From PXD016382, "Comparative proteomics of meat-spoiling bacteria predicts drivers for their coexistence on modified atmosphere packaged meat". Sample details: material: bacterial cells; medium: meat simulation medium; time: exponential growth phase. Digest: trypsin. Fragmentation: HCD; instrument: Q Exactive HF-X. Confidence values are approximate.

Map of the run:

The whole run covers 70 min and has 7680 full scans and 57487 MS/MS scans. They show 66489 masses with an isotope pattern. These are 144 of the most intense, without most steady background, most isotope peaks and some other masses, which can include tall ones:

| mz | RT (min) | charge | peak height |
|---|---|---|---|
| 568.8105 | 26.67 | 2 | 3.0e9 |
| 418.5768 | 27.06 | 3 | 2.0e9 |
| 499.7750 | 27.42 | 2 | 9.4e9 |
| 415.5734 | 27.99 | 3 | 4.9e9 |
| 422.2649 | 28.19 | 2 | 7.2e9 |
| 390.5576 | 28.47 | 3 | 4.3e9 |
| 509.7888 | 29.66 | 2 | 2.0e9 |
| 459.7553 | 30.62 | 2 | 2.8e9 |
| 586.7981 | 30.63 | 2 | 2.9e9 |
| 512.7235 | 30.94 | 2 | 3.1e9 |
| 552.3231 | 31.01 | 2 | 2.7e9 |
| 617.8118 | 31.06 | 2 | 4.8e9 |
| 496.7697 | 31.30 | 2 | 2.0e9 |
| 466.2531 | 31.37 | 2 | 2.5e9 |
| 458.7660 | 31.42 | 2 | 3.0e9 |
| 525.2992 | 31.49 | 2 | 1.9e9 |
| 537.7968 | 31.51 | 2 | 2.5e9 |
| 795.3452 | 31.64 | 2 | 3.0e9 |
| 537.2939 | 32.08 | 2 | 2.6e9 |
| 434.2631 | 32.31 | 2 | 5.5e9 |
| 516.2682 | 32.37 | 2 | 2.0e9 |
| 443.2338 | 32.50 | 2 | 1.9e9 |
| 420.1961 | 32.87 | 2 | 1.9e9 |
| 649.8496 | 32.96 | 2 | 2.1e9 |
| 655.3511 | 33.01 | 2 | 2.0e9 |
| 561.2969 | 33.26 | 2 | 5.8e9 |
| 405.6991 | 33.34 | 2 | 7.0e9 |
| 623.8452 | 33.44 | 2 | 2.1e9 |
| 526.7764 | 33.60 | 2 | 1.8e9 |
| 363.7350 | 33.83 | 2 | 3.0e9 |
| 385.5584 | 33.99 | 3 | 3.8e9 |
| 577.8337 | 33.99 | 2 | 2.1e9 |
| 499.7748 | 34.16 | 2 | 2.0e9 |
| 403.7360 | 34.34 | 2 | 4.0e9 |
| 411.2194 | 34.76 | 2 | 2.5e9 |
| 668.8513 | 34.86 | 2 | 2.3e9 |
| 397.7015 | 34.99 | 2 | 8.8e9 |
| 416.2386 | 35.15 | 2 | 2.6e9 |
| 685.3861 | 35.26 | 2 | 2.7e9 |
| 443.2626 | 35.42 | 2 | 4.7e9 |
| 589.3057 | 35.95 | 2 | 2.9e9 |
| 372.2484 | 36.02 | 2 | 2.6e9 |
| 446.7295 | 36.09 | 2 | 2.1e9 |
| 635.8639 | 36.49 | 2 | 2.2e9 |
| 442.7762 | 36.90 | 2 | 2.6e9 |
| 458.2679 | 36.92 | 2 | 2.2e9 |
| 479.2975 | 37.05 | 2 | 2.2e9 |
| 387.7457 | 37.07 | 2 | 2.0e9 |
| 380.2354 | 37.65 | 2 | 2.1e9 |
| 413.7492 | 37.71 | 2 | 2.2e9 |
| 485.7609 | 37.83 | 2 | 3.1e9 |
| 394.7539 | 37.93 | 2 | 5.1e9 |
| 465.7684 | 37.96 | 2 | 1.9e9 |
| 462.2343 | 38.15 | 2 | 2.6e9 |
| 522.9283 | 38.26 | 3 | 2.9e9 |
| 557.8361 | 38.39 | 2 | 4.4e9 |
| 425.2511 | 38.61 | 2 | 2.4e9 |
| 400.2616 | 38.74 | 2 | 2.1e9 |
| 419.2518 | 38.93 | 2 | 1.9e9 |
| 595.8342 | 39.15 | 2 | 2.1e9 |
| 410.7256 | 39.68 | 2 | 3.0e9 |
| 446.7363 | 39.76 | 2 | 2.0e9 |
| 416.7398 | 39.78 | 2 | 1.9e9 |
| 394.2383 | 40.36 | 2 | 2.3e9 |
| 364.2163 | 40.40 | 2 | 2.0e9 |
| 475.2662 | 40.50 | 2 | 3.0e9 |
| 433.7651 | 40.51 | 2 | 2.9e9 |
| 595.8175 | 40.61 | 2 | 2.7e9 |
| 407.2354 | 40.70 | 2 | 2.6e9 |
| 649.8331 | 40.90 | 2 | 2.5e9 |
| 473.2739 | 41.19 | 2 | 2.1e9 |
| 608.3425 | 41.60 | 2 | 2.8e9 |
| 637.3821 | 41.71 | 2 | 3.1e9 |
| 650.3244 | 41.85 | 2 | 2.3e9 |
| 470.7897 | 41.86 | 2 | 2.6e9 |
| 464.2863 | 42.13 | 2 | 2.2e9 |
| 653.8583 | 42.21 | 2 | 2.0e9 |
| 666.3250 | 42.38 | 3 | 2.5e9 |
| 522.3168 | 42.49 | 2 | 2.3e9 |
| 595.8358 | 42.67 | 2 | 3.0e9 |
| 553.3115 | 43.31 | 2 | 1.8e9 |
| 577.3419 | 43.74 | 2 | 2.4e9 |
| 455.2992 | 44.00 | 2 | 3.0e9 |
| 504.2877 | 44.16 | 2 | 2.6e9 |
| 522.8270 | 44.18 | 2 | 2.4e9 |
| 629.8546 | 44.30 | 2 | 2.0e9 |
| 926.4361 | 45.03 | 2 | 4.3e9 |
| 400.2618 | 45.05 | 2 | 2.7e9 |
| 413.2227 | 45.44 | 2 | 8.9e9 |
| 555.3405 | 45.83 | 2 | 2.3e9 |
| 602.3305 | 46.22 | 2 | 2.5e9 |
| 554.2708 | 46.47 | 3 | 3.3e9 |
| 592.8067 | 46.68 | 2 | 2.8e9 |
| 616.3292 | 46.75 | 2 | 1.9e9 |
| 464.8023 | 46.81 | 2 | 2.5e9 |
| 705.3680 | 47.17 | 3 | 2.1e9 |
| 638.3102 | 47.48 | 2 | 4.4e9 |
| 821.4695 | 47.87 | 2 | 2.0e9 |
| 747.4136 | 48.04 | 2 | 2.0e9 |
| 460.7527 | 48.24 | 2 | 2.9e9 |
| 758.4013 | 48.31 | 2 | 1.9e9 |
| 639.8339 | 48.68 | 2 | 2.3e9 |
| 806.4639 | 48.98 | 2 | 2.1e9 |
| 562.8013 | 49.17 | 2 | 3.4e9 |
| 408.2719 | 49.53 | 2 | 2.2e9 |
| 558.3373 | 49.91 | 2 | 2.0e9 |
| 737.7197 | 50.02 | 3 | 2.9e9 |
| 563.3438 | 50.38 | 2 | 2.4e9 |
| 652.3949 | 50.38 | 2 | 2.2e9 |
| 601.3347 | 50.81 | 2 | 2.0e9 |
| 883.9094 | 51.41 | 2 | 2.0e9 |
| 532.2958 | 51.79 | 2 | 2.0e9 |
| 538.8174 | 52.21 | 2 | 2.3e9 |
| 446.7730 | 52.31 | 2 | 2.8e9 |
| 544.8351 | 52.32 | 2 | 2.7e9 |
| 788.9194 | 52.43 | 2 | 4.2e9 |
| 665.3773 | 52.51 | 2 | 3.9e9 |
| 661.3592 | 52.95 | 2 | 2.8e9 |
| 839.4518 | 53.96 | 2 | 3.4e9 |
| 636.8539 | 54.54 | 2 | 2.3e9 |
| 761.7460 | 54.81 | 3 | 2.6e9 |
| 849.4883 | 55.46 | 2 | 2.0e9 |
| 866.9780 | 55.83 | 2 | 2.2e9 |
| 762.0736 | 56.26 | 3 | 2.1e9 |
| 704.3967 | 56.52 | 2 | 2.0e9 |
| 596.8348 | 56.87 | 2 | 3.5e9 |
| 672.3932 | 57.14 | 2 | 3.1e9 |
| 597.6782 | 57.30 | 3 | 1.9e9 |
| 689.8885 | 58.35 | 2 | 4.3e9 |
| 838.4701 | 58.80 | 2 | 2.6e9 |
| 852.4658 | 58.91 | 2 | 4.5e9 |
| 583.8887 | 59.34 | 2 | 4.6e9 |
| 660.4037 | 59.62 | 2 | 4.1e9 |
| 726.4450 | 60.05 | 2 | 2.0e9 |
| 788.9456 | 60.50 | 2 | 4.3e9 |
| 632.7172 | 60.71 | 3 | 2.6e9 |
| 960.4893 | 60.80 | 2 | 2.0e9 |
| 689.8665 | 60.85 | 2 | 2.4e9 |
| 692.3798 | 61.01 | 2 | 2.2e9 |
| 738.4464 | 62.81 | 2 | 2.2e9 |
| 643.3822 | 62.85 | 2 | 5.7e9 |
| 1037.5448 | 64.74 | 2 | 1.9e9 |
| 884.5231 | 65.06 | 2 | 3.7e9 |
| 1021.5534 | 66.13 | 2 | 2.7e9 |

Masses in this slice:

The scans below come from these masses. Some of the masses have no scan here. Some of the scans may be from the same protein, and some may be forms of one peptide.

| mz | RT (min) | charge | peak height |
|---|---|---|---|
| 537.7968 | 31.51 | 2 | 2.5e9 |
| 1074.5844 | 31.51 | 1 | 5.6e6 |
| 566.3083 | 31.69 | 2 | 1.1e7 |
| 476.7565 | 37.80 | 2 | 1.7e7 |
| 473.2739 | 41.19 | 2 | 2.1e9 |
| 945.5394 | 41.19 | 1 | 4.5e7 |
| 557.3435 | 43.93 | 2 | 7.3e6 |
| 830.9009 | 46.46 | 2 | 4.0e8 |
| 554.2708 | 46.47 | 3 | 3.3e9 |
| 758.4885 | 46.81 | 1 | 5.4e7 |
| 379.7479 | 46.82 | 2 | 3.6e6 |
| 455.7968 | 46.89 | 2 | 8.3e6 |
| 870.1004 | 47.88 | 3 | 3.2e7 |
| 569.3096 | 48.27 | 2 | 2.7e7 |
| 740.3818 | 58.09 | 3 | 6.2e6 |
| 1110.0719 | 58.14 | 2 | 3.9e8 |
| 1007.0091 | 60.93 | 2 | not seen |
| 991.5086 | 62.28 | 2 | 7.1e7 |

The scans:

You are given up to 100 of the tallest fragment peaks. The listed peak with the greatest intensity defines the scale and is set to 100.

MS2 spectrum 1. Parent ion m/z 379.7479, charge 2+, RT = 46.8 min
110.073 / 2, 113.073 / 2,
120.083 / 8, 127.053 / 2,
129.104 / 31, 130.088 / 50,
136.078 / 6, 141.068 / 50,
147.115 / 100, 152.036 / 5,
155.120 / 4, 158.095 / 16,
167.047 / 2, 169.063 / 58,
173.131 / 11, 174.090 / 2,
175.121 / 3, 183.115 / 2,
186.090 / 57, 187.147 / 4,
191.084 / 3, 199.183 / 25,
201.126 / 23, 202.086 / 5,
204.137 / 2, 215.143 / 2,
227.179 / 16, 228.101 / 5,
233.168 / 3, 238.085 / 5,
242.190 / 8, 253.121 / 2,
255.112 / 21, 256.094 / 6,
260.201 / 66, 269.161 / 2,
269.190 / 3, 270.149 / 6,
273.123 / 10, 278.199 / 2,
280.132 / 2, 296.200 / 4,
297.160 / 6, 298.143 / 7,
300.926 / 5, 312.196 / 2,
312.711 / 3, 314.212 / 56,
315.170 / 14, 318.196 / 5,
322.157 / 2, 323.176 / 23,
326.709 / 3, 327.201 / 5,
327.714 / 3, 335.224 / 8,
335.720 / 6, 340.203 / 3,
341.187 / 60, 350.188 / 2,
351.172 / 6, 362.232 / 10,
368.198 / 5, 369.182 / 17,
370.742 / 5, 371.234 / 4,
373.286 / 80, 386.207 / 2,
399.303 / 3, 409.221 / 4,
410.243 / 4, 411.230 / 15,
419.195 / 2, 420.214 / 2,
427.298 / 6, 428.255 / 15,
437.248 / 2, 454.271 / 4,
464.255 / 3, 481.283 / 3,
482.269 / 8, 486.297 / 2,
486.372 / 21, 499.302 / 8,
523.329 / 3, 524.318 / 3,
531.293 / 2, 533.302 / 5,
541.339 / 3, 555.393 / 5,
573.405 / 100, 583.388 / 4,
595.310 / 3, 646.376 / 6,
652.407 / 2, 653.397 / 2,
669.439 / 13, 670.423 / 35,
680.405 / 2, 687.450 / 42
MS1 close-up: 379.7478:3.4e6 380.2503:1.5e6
Annotated peaks: y(1) +K 147.12, y(2) +I 260.20, y(3) +L 373.29, y(4) +I 486.37, y(5) +S 573.41, y(6) +N 687.45, b(2) +AN 186.09, b(3) +S 273.12, b(4) +I 386.21, y(1)-H2O 129.10, y(1)-NH3 130.09, y(2)-H2O 242.19, y(5)-H2O 555.39, y(5)-H2O^2+ 278.20, y(6)-H2O 669.44, y(6)-NH3 670.42, y(6)-H2O^2+ 335.22, b(2)-NH3 169.06, b(3)-H2O 255.11, b(3)-NH3 256.09, b(4)-H2O 368.20, b(4)-NH3 369.18, b(5)-H2O 481.28, b(5)-NH3 482.27, a(2) 158.10, precursor-H2O^2+ 370.74, precursor-NH3^2+ 371.23, internal SI-CO 173.13, internal NS-CO 174.09, internal SI-H2O 183.12, internal IL-CO 199.18, internal SI 201.13, internal NS 202.09, internal IL 227.18, internal SIL-H2O 296.20, internal NSI-H2O 297.16, internal SIL 314.21, internal NSI 315.17, internal SILI 427.30, internal NSIL 428.26
Best match: ANSILIK, confident
Source protein: Enolase (eno, A0A1D2K5L8)

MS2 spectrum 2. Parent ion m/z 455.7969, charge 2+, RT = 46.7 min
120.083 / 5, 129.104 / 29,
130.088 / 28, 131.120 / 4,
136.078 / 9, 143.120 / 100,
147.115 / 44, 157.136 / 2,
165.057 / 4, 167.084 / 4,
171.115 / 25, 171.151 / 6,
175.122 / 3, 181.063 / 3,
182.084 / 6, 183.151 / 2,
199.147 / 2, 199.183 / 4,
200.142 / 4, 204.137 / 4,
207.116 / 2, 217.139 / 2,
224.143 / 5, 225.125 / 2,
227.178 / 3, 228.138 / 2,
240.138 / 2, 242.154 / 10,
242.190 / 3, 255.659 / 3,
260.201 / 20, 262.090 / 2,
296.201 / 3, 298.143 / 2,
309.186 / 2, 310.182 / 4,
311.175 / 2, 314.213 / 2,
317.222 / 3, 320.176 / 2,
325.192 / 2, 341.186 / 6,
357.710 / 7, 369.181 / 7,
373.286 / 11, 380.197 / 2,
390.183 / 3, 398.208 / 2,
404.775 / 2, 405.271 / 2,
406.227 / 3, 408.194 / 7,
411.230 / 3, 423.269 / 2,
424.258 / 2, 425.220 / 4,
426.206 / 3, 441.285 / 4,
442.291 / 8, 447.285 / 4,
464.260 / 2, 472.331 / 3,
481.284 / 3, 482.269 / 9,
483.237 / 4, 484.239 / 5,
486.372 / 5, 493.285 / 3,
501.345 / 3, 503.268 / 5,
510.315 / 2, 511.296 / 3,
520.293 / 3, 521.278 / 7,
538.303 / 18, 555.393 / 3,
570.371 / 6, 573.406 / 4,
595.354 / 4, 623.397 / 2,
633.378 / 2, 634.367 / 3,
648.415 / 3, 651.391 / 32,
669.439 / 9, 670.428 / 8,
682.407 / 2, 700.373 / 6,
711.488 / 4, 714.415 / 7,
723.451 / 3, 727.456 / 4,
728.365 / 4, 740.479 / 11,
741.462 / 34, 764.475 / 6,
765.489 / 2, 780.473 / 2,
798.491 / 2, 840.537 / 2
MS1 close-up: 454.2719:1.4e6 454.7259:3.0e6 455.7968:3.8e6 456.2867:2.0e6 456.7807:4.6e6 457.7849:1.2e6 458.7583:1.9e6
Against scan 1, this peptide measures about 152.10 Da heavier. Recurring here: that scan's y(1), y(2), y(3) and y(4). Shifted by that mass: that scan's b(3) to 425.22 (b(5) here), b(4) to 538.30 (b(6) here).
Annotated peaks: y(1) +K 147.12, y(2) +I 260.20, y(3) +L 373.29, y(4) +I 486.37, y(5) +S(-18.01) 555.39, y(6) +N 669.44, y(7) +A 740.48, b(2) +GI 171.12, b(3) +A 242.15, b(5) +NS(-18.01) 425.22, b(6) +I 538.30, b(7) +L 651.39, b(8) +I 764.48, y(1)-H2O 129.10, y(1)-NH3 130.09, y(2)-H2O 242.19, y(7)-NH3 723.45, b(3)-H2O 224.14, b(5)-NH3 408.19, b(6)-H2O 520.29, b(6)-NH3 521.28, b(7)-H2O 633.38, b(7)-NH3 634.37, a(2) 143.12, a(6) 510.32, a(7) 623.40, precursor-NH3^2+ 447.29, internal IL-CO 199.18, internal IL 227.18, internal S(-18.01)IL 296.20
Best match: GIANS(-18.01)ILIK, tentative
Source protein: Enolase (eno, A0A1D2K5L8), if the peptide is right

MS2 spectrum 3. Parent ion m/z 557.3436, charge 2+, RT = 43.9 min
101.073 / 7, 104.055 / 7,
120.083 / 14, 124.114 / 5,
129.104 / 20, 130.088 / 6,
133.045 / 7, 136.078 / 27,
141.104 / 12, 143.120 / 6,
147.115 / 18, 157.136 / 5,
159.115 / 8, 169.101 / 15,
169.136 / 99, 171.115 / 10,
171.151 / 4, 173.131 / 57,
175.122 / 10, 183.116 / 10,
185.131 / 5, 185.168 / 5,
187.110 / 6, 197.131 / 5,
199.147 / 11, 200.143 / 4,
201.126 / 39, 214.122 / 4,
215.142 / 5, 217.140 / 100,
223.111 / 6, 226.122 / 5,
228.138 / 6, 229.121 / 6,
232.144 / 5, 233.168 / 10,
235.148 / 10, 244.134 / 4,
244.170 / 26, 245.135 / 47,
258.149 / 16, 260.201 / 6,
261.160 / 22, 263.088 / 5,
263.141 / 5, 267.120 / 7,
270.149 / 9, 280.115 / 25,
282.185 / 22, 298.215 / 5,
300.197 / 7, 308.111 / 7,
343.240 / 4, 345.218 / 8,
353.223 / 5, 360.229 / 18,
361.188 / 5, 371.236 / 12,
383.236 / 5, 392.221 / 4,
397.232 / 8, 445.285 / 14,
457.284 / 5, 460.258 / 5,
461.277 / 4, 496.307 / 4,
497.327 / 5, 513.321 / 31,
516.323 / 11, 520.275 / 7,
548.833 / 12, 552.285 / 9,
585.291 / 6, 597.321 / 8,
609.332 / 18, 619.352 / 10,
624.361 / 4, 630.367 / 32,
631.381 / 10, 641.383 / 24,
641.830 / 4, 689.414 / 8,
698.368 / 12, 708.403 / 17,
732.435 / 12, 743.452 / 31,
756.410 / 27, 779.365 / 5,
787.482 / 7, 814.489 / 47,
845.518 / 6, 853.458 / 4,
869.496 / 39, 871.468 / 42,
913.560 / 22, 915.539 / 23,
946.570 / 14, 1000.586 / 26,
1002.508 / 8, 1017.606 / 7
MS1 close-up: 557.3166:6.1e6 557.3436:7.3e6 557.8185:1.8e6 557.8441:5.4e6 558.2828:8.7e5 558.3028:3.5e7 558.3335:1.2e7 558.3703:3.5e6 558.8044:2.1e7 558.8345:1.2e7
Annotated peaks: y(1) +K 147.12, y(2) +I 260.20, y(4) +GQ 445.29, y(5) +A 516.32, y(6) +N 630.37, y(7) +L 743.45, y(8) +A 814.49, y(9) +V 913.56, y(9)^2+ 457.28, y(10) +S 1000.59, b(2) +IS 201.13, b(3) +V 300.20, b(4) +A 371.24, y(1)-H2O 129.10, y(1)-NH3 130.09, b(2)-H2O 183.12, b(3)-H2O 282.19, b(4)-H2O 353.22, a(2) 173.13, a(4) 343.24, precursor-NH3^2+ 548.83, internal SVA 258.15, Q immonium 101.07
Best match: ISVALNAGQIK, confident
Source protein: Enolase (eno, A0A1D2K5L8)

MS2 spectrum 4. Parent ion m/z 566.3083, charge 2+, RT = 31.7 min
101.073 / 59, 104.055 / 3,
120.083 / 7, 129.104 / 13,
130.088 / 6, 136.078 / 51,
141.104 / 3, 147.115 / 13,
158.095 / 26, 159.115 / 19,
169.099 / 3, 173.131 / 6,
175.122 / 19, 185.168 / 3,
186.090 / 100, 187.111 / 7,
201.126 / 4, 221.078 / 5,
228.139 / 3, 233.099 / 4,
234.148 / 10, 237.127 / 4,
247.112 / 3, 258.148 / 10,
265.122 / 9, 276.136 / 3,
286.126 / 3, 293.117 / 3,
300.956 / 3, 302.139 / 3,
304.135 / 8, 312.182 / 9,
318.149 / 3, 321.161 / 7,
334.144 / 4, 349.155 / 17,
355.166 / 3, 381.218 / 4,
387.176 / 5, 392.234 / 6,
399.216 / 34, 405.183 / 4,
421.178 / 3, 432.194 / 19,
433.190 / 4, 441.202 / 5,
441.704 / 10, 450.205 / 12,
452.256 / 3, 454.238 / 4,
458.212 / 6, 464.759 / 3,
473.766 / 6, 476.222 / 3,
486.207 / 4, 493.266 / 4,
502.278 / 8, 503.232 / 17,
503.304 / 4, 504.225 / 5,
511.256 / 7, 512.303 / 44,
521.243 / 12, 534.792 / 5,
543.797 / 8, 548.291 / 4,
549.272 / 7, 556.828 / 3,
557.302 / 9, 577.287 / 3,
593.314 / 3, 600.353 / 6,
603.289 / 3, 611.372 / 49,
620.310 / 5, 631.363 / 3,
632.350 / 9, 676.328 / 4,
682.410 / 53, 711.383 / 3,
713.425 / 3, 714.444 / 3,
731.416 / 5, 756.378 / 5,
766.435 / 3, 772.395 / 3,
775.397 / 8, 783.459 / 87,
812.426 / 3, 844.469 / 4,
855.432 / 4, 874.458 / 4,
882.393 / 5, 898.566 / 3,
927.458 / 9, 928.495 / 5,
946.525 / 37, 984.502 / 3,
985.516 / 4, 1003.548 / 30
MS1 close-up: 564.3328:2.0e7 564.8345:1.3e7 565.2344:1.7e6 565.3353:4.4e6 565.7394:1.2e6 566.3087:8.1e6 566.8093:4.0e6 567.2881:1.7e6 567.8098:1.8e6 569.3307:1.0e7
Annotated peaks: y(1) +R 175.12, y(2) +H 312.18, y(3) +S 399.22, y(4) +I 512.30, y(5) +V 611.37, y(6) +A 682.41, y(7) +T 783.46, y(7)^2+ 392.23, y(8) +Y 946.53, y(8)^2+ 473.77, y(9) +G 1003.55, y(9)^2+ 502.28, b(2) +(+57.02)-AG 186.09, b(3) +Y 349.16, b(4) +T 450.21, b(5) +A 521.24, b(6) +V 620.31, y(7)-NH3 766.44, y(8)-H2O^2+ 464.76, y(9)-H2O^2+ 493.27, b(4)-H2O 432.19, b(5)-H2O 503.23, a(1) 101.07, a(2) 158.10, a(3) 321.16, precursor-H2O^2+ 557.30, internal IS-CO 173.13, internal IS 201.13, internal YT-CO 237.13, internal YT-H2O 247.11, internal YT 265.12, Y immonium 136.08
Best match: (+57.02)-AGYTAVISHR, fairly confident
Source protein: Enolase (eno, A0A1D2K5L8)

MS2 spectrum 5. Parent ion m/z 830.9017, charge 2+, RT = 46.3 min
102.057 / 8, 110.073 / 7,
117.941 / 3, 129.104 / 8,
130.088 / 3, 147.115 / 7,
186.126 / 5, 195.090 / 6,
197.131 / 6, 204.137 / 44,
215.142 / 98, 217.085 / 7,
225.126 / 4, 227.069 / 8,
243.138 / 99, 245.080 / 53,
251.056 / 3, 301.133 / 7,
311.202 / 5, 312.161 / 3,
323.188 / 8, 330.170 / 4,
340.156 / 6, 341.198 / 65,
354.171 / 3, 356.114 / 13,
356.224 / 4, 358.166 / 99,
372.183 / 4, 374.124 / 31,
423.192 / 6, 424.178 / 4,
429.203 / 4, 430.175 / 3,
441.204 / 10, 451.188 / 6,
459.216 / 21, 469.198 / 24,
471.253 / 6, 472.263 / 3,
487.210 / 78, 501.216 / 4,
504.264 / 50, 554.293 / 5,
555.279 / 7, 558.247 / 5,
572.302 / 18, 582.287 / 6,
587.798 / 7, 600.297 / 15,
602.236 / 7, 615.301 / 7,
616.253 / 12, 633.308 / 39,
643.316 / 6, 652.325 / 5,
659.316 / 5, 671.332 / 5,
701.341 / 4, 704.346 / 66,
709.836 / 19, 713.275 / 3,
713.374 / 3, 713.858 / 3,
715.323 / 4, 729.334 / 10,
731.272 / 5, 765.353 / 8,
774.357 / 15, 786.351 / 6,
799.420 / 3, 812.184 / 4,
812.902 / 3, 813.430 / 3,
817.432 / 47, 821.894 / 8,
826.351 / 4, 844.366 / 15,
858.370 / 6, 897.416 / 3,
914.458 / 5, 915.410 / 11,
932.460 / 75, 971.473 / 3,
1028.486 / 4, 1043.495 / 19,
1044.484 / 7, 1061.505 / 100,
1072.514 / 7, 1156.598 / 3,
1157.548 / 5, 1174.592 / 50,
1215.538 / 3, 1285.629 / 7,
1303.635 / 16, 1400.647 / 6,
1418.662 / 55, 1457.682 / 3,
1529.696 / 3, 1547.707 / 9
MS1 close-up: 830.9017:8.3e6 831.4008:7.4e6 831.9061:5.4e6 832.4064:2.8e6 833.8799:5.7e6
Annotated peaks: y(1) +K 147.12, y(2) +G 204.14, y(3) +H 341.20, y(4) +Y 504.26, y(5) +E 633.31, y(6) +A 704.35, y(7) +L 817.43, y(8) +D 932.46, y(9) +E 1061.51, y(10) +L 1174.59, y(10)^2+ 587.80, y(11) +E 1303.64, y(11)^2+ 652.33, y(12) +D 1418.66, y(12)^2+ 709.84, y(13) +E 1547.71, y(13)^2+ 774.36, b(2) +IE 243.14, b(3) +D 358.17, b(4) +E 487.21, b(5) +L 600.30, b(6) +E 729.33, b(7) +D 844.37, b(9) +LA 1028.49, y(1)-H2O 129.10, y(1)-NH3 130.09, y(2)-H2O 186.13, y(3)-H2O 323.19, y(5)-H2O 615.30, y(7)-H2O 799.42, y(8)-H2O 914.46, y(9)-H2O 1043.50, y(9)-NH3 1044.48, y(11)-H2O 1285.63, y(11)-H2O^2+ 643.32, y(12)-H2O 1400.65, y(13)-H2O 1529.70, y(13)-H2O^2+ 765.35, b(2)-H2O 225.13, b(3)-H2O 340.16, b(4)-H2O 469.20, b(5)-H2O 582.29, b(7)-H2O 826.35, a(2) 215.14, a(3) 330.17, a(4) 459.22, a(5) 572.30, a(6) 701.34, precursor-H2O^2+ 821.89, internal HG 195.09, internal ED-CO 217.09, internal ED-H2O 227.07, internal ED 245.08, internal YH 301.13, internal ELE-H2O 354.17, internal EDE-H2O 356.11, internal ELE 372.18, internal EDE 374.12, internal EDLA 429.20, internal EYH 430.18, internal LEDL 471.25, internal AEYH 501.22, E immonium 102.06, H immonium 110.07
Best match: IEDELEDLAEYHGK, confident
Source protein: Enolase (eno, A0A1D2K5L8)

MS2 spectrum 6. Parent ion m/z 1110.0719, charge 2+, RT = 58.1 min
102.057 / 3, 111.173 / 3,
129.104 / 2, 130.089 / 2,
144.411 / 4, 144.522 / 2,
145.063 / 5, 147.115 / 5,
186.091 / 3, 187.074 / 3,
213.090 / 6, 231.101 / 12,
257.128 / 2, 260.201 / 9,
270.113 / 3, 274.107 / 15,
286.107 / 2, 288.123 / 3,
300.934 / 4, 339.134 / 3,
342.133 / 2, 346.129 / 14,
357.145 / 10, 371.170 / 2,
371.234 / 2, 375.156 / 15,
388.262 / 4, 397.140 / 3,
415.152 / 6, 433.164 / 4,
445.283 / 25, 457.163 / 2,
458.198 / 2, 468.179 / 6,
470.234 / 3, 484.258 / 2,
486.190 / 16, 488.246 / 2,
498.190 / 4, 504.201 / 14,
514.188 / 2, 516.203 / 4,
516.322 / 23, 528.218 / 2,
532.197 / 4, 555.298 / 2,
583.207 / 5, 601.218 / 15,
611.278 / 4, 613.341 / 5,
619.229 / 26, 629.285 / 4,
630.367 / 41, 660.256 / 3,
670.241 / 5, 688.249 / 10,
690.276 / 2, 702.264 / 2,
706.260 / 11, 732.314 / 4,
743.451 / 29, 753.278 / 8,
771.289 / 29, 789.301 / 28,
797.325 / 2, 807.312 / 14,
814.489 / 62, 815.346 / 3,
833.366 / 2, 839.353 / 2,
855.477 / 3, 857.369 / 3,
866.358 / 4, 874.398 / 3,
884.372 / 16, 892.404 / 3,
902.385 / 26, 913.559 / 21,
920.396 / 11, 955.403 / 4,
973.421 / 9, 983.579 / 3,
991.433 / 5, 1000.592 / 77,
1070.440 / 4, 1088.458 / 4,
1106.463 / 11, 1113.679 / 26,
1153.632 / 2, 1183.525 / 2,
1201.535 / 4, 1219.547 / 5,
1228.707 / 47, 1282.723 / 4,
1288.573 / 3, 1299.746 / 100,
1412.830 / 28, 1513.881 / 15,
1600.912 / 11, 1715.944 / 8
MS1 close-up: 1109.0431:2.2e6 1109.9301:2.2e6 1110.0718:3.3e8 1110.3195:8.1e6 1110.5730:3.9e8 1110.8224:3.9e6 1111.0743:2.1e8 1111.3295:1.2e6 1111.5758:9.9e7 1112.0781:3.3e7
Compared with scan 3, this peptide measures about 1105.46 Da heavier. The peaks in common include scan 3's y(2), y(4), y(5), y(6), y(7), y(8), y(9) and y(10).
Annotated peaks: y(1) +K 147.12, y(2) +I 260.20, y(3) +Q 388.26, y(4) +G 445.28, y(5) +A 516.32, y(6) +N 630.37, y(7) +L 743.45, y(8) +A 814.49, y(9) +V 913.56, y(10) +S 1000.59, y(11) +I 1113.68, y(12) +D 1228.71, y(13) +A 1299.75, y(14) +I 1412.83, y(15) +T 1513.88, y(16) +S 1600.91, y(17) +D 1715.94, b(2) +SG 145.06, b(3) +E 274.11, b(4) +T 375.16, b(5) +E 504.20, b(6) +D 619.23, b(7) +S 706.26, b(8) +T 807.31, b(9) +I 920.40, b(10) +A 991.43, b(11) +D 1106.46, b(12) +I 1219.55, y(1)-H2O 129.10, y(1)-NH3 130.09, y(3)-NH3 371.23, y(6)-NH3 613.34, y(13)-NH3 1282.72, b(4)-H2O 357.15, b(5)-H2O 486.19, b(6)-H2O 601.22, b(7)-H2O 688.25, b(8)-H2O 789.30, b(9)-H2O 902.39, b(10)-H2O 973.42, b(11)-H2O 1088.46, b(12)-H2O 1201.54, b(13)-H2O 1288.57, a(9) 892.40, internal NA 186.09, internal GE 187.07, internal ET-H2O 213.09, internal ET 231.10, internal AGQ 257.13, internal GET-H2O 270.11, internal GET 288.12, internal TED 346.13, internal NAGQ 371.17, internal TEDS 433.16, E immonium 102.06
Best match: SGETEDSTIADISVALNAGQIK, confident
Source protein: Enolase (eno, A0A1D2K5L8)

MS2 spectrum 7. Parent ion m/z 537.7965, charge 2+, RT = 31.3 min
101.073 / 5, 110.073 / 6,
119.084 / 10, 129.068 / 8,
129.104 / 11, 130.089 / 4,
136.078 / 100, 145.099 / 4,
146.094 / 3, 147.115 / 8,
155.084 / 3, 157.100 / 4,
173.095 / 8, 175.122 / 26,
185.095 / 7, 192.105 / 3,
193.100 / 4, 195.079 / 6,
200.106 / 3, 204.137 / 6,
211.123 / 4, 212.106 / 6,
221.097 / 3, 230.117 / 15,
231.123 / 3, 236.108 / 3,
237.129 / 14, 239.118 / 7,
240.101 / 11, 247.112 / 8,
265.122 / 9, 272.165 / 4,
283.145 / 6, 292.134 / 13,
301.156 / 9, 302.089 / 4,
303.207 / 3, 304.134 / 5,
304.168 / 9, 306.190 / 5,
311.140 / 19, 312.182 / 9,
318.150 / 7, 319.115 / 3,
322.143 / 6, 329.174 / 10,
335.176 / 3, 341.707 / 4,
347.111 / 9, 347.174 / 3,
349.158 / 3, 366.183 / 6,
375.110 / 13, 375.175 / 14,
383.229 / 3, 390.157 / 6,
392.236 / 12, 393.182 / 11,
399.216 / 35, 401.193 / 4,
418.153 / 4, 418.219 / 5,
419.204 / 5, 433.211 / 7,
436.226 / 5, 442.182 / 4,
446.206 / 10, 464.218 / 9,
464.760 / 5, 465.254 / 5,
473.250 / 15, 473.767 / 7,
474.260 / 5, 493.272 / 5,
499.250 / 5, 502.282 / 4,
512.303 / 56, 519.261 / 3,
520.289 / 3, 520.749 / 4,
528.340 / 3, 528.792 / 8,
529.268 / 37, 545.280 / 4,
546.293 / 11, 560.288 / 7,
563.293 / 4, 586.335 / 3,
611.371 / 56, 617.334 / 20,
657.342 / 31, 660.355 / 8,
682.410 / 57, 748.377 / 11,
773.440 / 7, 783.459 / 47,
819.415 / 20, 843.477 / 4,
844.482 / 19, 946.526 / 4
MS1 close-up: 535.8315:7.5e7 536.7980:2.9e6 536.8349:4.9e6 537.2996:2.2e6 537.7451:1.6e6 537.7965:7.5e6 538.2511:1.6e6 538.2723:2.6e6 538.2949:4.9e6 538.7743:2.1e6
Against scan 4, this peptide measures about 57.02 Da lighter. Shared peaks include that scan's y(4), y(5), y(6), y(7), y(7)^2+, y(8), y(8)^2+ and y(9)^2+. Moved by the same mass: that scan's b(2) to 129.07, b(3) to 292.13, b(4) to 393.18, b(5) to 464.22, b(6) to 563.29.
Annotated peaks: y(1) +R 175.12, y(2) +H 312.18, y(3) +S 399.22, y(4) +I 512.30, y(5) +V 611.37, y(5)^2+ 306.19, y(6) +A 682.41, y(6)^2+ 341.71, y(7) +T 783.46, y(7)^2+ 392.24, y(8) +Y 946.53, y(8)^2+ 473.77, y(9)^2+ +G 502.28, b(2) +AG 129.07, b(3) +Y 292.13, b(4) +T 393.18, b(5) +A 464.22, b(6) +V 563.29, y(7)-H2O^2+ 383.23, y(8)-H2O^2+ 464.76, y(8)-NH3^2+ 465.25, y(9)-H2O^2+ 493.27, b(4)-H2O 375.18, b(5)-H2O 446.21, b(6)-H2O 545.28, a(2) 101.07, a(5) 436.23, precursor-H2O^2+ 528.79, internal TA-CO 145.10, internal TA-H2O 155.08, internal TA 173.10, internal GY-CO 193.10, internal GY 221.10, internal YT-CO 237.13, internal YT-H2O 247.11, internal YT 265.12, internal TAV 272.17, internal GYT-H2O 304.13, internal GYT 322.14, H immonium 110.07, Y immonium 136.08
Best match: AGYTAVISHR, confident
Source protein: Enolase (eno, A0A1D2K5L8)
Likely co-fragmented peptide: QQAMAIEER (2+), giving y(2) 304.17, y(3) 433.21, y(4) 546.29, y(5) 617.33, y(6) 748.38, y(7) 819.42

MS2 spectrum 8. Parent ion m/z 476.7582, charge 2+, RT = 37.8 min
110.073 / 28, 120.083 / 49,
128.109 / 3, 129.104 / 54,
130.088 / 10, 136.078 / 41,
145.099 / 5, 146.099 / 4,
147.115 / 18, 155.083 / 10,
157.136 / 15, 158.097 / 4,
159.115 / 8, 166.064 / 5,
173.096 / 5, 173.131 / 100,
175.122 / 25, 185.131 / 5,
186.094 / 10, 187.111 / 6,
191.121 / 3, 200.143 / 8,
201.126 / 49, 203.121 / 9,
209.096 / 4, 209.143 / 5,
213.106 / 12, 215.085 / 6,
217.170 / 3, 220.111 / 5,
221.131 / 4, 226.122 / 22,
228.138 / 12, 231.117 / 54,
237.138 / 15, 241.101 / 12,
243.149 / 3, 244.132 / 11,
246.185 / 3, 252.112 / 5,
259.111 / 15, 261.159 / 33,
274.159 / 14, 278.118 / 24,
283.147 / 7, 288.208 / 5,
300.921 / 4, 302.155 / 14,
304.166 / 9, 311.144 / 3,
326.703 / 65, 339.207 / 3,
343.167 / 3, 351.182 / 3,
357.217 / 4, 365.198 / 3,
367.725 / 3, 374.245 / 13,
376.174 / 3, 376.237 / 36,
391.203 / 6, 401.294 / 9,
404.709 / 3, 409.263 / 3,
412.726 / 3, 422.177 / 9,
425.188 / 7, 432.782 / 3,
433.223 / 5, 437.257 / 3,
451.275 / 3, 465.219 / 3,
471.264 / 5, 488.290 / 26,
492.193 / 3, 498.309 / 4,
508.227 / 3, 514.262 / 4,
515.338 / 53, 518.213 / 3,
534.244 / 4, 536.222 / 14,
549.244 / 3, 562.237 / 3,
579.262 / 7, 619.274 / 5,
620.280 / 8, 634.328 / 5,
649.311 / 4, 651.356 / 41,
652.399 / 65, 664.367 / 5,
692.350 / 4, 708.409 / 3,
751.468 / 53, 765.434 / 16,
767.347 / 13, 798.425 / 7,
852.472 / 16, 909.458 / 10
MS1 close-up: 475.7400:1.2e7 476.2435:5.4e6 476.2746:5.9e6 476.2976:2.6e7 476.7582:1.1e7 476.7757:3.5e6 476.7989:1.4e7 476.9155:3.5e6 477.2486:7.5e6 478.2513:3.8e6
Annotated peaks: y(1) +K 147.12, y(2) +N 261.16, y(3) +I 374.25, y(4) +N 488.29, y(5) +Y 651.36, y(6) +F 798.43, b(2) +AT(-18.01) 155.08, b(3) +F 302.16, b(4) +Y 465.22, b(5) +N 579.26, b(6) +I 692.35, y(1)-H2O 129.10, y(1)-NH3 130.09, y(2)-H2O 243.15, y(2)-NH3 244.13, y(3)-NH3 357.22, y(4)-NH3 471.26, y(5)-NH3 634.33, y(6)-NH3^2+ 391.20, b(5)-NH3 562.24, a(3) 274.16, internal FYN 425.19, internal T(-18.01)FYN 508.23, F immonium 120.08, Y immonium 136.08
Best match: AT(-18.01)FYNINK, fairly confident
Source protein: Enolase (eno, A0A1D2K5L8)

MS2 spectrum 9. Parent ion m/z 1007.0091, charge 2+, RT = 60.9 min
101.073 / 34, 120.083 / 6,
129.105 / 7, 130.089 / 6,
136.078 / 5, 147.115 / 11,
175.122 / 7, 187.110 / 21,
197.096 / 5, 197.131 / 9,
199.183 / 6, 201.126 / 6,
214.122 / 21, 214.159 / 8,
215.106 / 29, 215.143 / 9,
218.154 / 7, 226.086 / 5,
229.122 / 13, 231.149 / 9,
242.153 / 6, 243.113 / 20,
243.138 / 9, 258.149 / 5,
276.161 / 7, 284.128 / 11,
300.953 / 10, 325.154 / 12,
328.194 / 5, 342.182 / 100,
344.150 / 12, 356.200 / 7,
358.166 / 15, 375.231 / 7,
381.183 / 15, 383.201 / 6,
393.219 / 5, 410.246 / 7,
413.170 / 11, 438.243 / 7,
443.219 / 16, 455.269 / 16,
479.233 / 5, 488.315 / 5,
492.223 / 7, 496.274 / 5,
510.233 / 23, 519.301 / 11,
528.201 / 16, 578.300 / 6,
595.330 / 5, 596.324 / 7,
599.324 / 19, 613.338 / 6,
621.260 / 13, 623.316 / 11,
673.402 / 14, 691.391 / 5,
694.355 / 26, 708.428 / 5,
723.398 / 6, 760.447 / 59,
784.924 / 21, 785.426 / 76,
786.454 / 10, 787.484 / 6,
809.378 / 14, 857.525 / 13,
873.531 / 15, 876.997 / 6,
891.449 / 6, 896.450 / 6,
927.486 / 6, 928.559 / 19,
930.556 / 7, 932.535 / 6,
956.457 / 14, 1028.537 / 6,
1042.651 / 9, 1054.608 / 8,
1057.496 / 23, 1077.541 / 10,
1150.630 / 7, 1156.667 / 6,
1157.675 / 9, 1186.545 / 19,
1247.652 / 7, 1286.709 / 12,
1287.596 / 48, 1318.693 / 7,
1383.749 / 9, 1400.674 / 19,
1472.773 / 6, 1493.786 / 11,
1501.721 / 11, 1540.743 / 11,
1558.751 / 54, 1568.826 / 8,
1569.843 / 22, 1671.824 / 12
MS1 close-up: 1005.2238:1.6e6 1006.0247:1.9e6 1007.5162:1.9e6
Annotated peaks: y(1) +K 147.12, y(2) +A 218.15, y(3) +M(+31.99) 381.18, y(4) +E 510.23, y(5) +I 623.32, y(6) +A 694.36, y(7) +D 809.38, y(8) +F 956.46, y(9) +T 1057.50, y(10) +E 1186.55, y(11) +T 1287.60, y(12) +L 1400.67, y(13) +T 1501.72, y(14) +G 1558.75, y(15) +I 1671.82, b(2) +VN 214.12, b(3) +Q 342.18, b(4) +I 455.27, b(6) +GT 613.34, y(1)-H2O 129.11, y(1)-NH3 130.09, y(2)-NH3 201.13, y(4)-H2O 492.22, y(14)-H2O 1540.74, y(16)-H2O^2+ 891.45, b(2)-NH3 197.10, b(3)-NH3 325.15, b(4)-NH3 438.24, b(6)-H2O 595.33, internal NQI 356.20, Q immonium 101.07, F immonium 120.08
Best match: VNQIGTLTETFDAIEM(+31.99)AK, fairly confident
Source protein: Enolase (eno, A0A1D2K5L8)

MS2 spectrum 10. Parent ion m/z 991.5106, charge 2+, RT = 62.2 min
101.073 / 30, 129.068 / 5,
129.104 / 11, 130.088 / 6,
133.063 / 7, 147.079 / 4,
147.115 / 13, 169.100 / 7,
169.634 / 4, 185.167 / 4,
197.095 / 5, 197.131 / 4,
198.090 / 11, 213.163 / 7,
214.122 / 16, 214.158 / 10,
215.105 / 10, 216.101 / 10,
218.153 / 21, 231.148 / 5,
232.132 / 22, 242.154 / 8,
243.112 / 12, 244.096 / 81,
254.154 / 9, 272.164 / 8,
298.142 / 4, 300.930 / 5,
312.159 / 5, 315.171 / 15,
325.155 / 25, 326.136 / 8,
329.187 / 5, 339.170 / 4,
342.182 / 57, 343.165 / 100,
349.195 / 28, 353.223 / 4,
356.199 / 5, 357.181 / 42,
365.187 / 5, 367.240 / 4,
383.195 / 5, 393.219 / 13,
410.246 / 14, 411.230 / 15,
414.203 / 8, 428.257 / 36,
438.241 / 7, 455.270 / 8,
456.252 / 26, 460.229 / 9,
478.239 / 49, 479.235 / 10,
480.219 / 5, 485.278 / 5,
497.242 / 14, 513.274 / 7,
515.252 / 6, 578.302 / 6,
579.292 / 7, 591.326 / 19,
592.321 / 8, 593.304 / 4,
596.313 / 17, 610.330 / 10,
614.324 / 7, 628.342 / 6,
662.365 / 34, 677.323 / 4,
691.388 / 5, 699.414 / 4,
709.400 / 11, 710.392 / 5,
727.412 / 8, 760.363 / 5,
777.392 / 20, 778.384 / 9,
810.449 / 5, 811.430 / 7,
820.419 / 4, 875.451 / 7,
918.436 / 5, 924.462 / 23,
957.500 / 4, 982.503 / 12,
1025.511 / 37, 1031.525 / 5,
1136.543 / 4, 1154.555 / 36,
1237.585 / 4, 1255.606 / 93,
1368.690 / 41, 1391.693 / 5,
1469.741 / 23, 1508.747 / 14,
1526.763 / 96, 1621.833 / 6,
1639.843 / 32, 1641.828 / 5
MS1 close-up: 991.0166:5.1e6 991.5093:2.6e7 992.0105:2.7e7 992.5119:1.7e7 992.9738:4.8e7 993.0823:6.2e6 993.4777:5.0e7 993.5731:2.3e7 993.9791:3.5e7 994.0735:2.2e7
Annotated peaks: y(1) +K 147.12, y(2) +A 218.15, y(3) +M 349.20, y(4) +E 478.24, y(5) +I 591.33, y(6) +A 662.37, y(7) +D 777.39, y(8) +F 924.46, y(9) +T 1025.51, y(10) +E 1154.56, y(11) +T 1255.61, y(12) +L 1368.69, y(13) +T 1469.74, y(14) +G 1526.76, y(15) +I 1639.84, b(2) +VN(+0.98) 215.11, b(3) +Q 343.17, b(4) +I 456.25, b(5) +G 513.27, b(6) +T 614.32, b(7) +L 727.41, b(9) +TE 957.50, b(13) 1391.69, y(1)-H2O 129.10, y(1)-NH3 130.09, y(4)-H2O 460.23, y(7)-NH3 760.36, y(10)-H2O 1136.54, y(11)-H2O 1237.59, y(14)-H2O 1508.75, y(15)-H2O 1621.83, y(16)-H2O^2+ 875.45, b(2)-H2O 197.10, b(3)-H2O 325.16, b(3)-NH3 326.14, b(4)-H2O 438.24, b(6)-H2O 596.31, b(7)-H2O 709.40, b(8)-H2O 810.45, b(8)-NH3 811.43, a(3) 315.17, a(4) 428.26, a(5) 485.28, a(7) 699.41, precursor-H2O^2+ 982.50, internal QI-CO 214.16, internal N(+0.98)Q-CO 216.10, internal QI 242.15, internal N(+0.98)Q 244.10, internal IGT-H2O 254.15, internal IGT 272.16, internal N(+0.98)QI 357.18, internal N(+0.98)QIG 414.20, Q immonium 101.07
Best match: VN(+0.98)QIGTLTETFDAIEMAK, leaning; or VNQ(+0.98)IGTLTETFDAIEMAK, doubtful
The fragments leave the site open.
Source protein: Enolase (eno, A0A1D2K5L8)

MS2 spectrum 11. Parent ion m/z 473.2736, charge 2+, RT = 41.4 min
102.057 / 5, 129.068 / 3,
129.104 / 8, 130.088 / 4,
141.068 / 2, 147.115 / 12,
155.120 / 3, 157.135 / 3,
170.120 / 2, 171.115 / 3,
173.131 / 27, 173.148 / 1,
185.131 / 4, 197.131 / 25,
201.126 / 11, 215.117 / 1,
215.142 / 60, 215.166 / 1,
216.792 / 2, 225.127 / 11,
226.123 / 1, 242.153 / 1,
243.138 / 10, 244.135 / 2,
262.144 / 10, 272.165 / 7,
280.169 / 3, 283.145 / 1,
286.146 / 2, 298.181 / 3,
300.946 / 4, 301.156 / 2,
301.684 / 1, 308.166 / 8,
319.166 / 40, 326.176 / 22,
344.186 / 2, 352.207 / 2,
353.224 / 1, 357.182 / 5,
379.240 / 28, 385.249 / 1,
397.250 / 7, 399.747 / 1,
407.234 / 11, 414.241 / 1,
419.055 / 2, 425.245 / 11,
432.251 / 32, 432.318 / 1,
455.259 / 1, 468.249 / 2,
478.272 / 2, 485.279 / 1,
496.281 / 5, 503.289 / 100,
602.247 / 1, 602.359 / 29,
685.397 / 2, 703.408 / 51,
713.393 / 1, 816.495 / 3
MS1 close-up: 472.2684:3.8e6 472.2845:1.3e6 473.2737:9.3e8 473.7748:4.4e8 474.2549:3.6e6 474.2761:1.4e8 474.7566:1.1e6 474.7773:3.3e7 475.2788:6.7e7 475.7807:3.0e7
Annotated peaks: y(1) +K 147.12, y(2) +D 262.14, y(3) +G 319.17, y(4) +L 432.25, y(5) +A 503.29, y(6) +V 602.36, y(6)^2+ 301.68, y(7) +T 703.41, y(7)^2+ 352.21, y(8) +L 816.50, b(2) +EL 243.14, b(3) +T 344.19, y(1)-H2O 129.10, y(1)-NH3 130.09, y(2)-H2O 244.14, y(3)-H2O 301.16, y(4)-H2O 414.24, y(5)-H2O 485.28, y(7)-H2O 685.40, y(8)-H2O^2+ 399.75, b(2)-H2O 225.13, b(3)-H2O 326.18, b(4)-H2O 425.25, b(5)-H2O 496.28, a(1) 102.06, a(2) 215.14, internal AL-CO 157.14, internal VA 171.12, internal TV-CO 173.13, internal AL 185.13, internal TV 201.13, internal ALG 242.15, internal TVA 272.17, internal LGD 286.15, internal ALGD 357.18, internal LTVA 385.25
Best match: ELTVALGDK, confident
Source protein: Enolase (eno, A0A1D2K5L8)

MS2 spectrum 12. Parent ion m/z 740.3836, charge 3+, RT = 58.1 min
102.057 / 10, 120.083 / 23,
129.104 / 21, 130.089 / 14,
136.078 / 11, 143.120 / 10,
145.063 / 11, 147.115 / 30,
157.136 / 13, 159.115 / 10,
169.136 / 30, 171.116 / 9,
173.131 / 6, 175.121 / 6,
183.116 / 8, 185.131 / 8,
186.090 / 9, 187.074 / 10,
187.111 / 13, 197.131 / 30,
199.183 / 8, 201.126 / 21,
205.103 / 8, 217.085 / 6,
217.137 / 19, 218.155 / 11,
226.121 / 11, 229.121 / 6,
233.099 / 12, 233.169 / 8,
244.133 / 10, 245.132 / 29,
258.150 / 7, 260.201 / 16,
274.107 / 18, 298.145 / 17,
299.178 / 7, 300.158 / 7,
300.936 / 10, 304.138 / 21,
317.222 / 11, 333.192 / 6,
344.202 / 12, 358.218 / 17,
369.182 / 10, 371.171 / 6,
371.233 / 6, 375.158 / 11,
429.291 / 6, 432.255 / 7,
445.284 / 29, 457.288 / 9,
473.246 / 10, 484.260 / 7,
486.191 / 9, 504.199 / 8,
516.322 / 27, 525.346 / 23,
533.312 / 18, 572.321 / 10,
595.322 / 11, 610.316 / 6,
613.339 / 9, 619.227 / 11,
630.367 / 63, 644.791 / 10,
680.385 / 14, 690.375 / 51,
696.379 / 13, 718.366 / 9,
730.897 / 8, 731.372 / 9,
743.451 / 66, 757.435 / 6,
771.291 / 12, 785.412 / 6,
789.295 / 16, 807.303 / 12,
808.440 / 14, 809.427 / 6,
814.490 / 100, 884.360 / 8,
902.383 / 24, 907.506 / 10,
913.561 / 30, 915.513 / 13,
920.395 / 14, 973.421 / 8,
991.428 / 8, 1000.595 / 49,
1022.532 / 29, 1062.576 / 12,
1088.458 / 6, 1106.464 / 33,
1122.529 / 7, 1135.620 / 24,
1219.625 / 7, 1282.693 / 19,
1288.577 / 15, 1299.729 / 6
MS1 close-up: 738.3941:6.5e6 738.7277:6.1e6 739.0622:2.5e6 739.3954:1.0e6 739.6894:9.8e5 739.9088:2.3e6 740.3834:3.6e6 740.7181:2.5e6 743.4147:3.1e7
The same neutral mass as scan 6, in a different charge state and at about the same time. Shared peaks include scan 6's y(4), y(5), y(6), y(7), y(8), y(9), y(10) and y(13).
Annotated peaks: y(1) +K 147.12, y(2) +I 260.20, y(4) +GQ 445.28, y(5) +A 516.32, y(6) +N 630.37, y(7) +L 743.45, y(8) +A 814.49, y(9) +V 913.56, y(9)^2+ 457.29, y(10) +S 1000.60, y(13) +ADI 1299.73, y(15)^2+ +TI 757.44, b(2) +SG 145.06, b(3) +E 274.11, b(4) +T 375.16, b(5) +E 504.20, b(6) +D 619.23, b(8) +ST 807.30, b(9) +I 920.40, b(10) +A 991.43, b(11) +D 1106.46, y(1)-H2O 129.10, y(1)-NH3 130.09, y(3)-NH3 371.23, y(6)-NH3 613.34, b(5)-H2O 486.19, b(8)-H2O 789.30, b(9)-H2O 902.38, b(10)-H2O 973.42, b(11)-H2O 1088.46, b(13)-H2O 1288.58, internal VA-CO 143.12, internal IA-CO 157.14, internal SV-CO 159.12, internal VA 171.12, internal IS-CO 173.13, internal IS-H2O 183.12, internal IA 185.13, internal NA 186.09, internal GE 187.07, internal SV 187.11, internal IS 201.13, internal DI 229.12, internal SVA 258.15, internal ALN 299.18, internal IAD 300.16, internal NAGQ 371.17, E immonium 102.06
Best match: SGETEDSTIADISVALNAGQIK, confident
Source protein: Enolase (eno, A0A1D2K5L8)
Likely co-fragmented peptide: VPFLDVNVYDVAK (2+), giving b(2) 197.13, y(2) 218.16, y(3) 317.22, b(3) 344.20, y(4) 432.26, y(8) 907.51, y(9) 1022.53, y(10) 1135.62, y(11) 1282.69

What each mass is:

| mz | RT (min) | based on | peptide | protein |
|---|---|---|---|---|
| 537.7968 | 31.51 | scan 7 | AGYTAVISHR | eno |
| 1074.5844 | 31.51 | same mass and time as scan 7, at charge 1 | AGYTAVISHR | eno |
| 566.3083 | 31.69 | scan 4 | (+57.02)-AGYTAVISHR | eno |
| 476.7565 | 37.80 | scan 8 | AT(-18.01)FYNINK | eno |
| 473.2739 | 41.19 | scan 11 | ELTVALGDK | eno |
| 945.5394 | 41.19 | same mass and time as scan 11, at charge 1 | ELTVALGDK | eno |
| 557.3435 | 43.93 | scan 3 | ISVALNAGQIK | eno |
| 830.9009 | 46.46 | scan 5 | IEDELEDLAEYHGK | eno |
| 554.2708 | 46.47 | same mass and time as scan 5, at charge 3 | IEDELEDLAEYHGK | eno |
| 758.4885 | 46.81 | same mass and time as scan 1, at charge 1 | ANSILIK | eno |
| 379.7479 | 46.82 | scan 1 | ANSILIK | eno |
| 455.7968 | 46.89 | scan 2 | GIANS(-18.01)ILIK (uncertain) | eno, if the peptide is right |
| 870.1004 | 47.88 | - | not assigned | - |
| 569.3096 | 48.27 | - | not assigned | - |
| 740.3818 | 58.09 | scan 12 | SGETEDSTIADISVALNAGQIK | eno |
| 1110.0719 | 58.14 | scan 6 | SGETEDSTIADISVALNAGQIK | eno |
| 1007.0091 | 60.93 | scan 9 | VNQIGTLTETFDAIEM(+31.99)AK | eno |
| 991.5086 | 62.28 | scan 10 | VN(+0.98)QIGTLTETFDAIEMAK (site uncertain) | eno |

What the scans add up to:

- Scans 1, 3, 4, 5, 6, 7, 8, 9, 10, 11 and 12: 8 peptides of Enolase (eno, A0A1D2K5L8). These scans cover residues 301-309, 334-358, 360-391 and 410-431 of its 431 residues. Scan 2 may belong here too.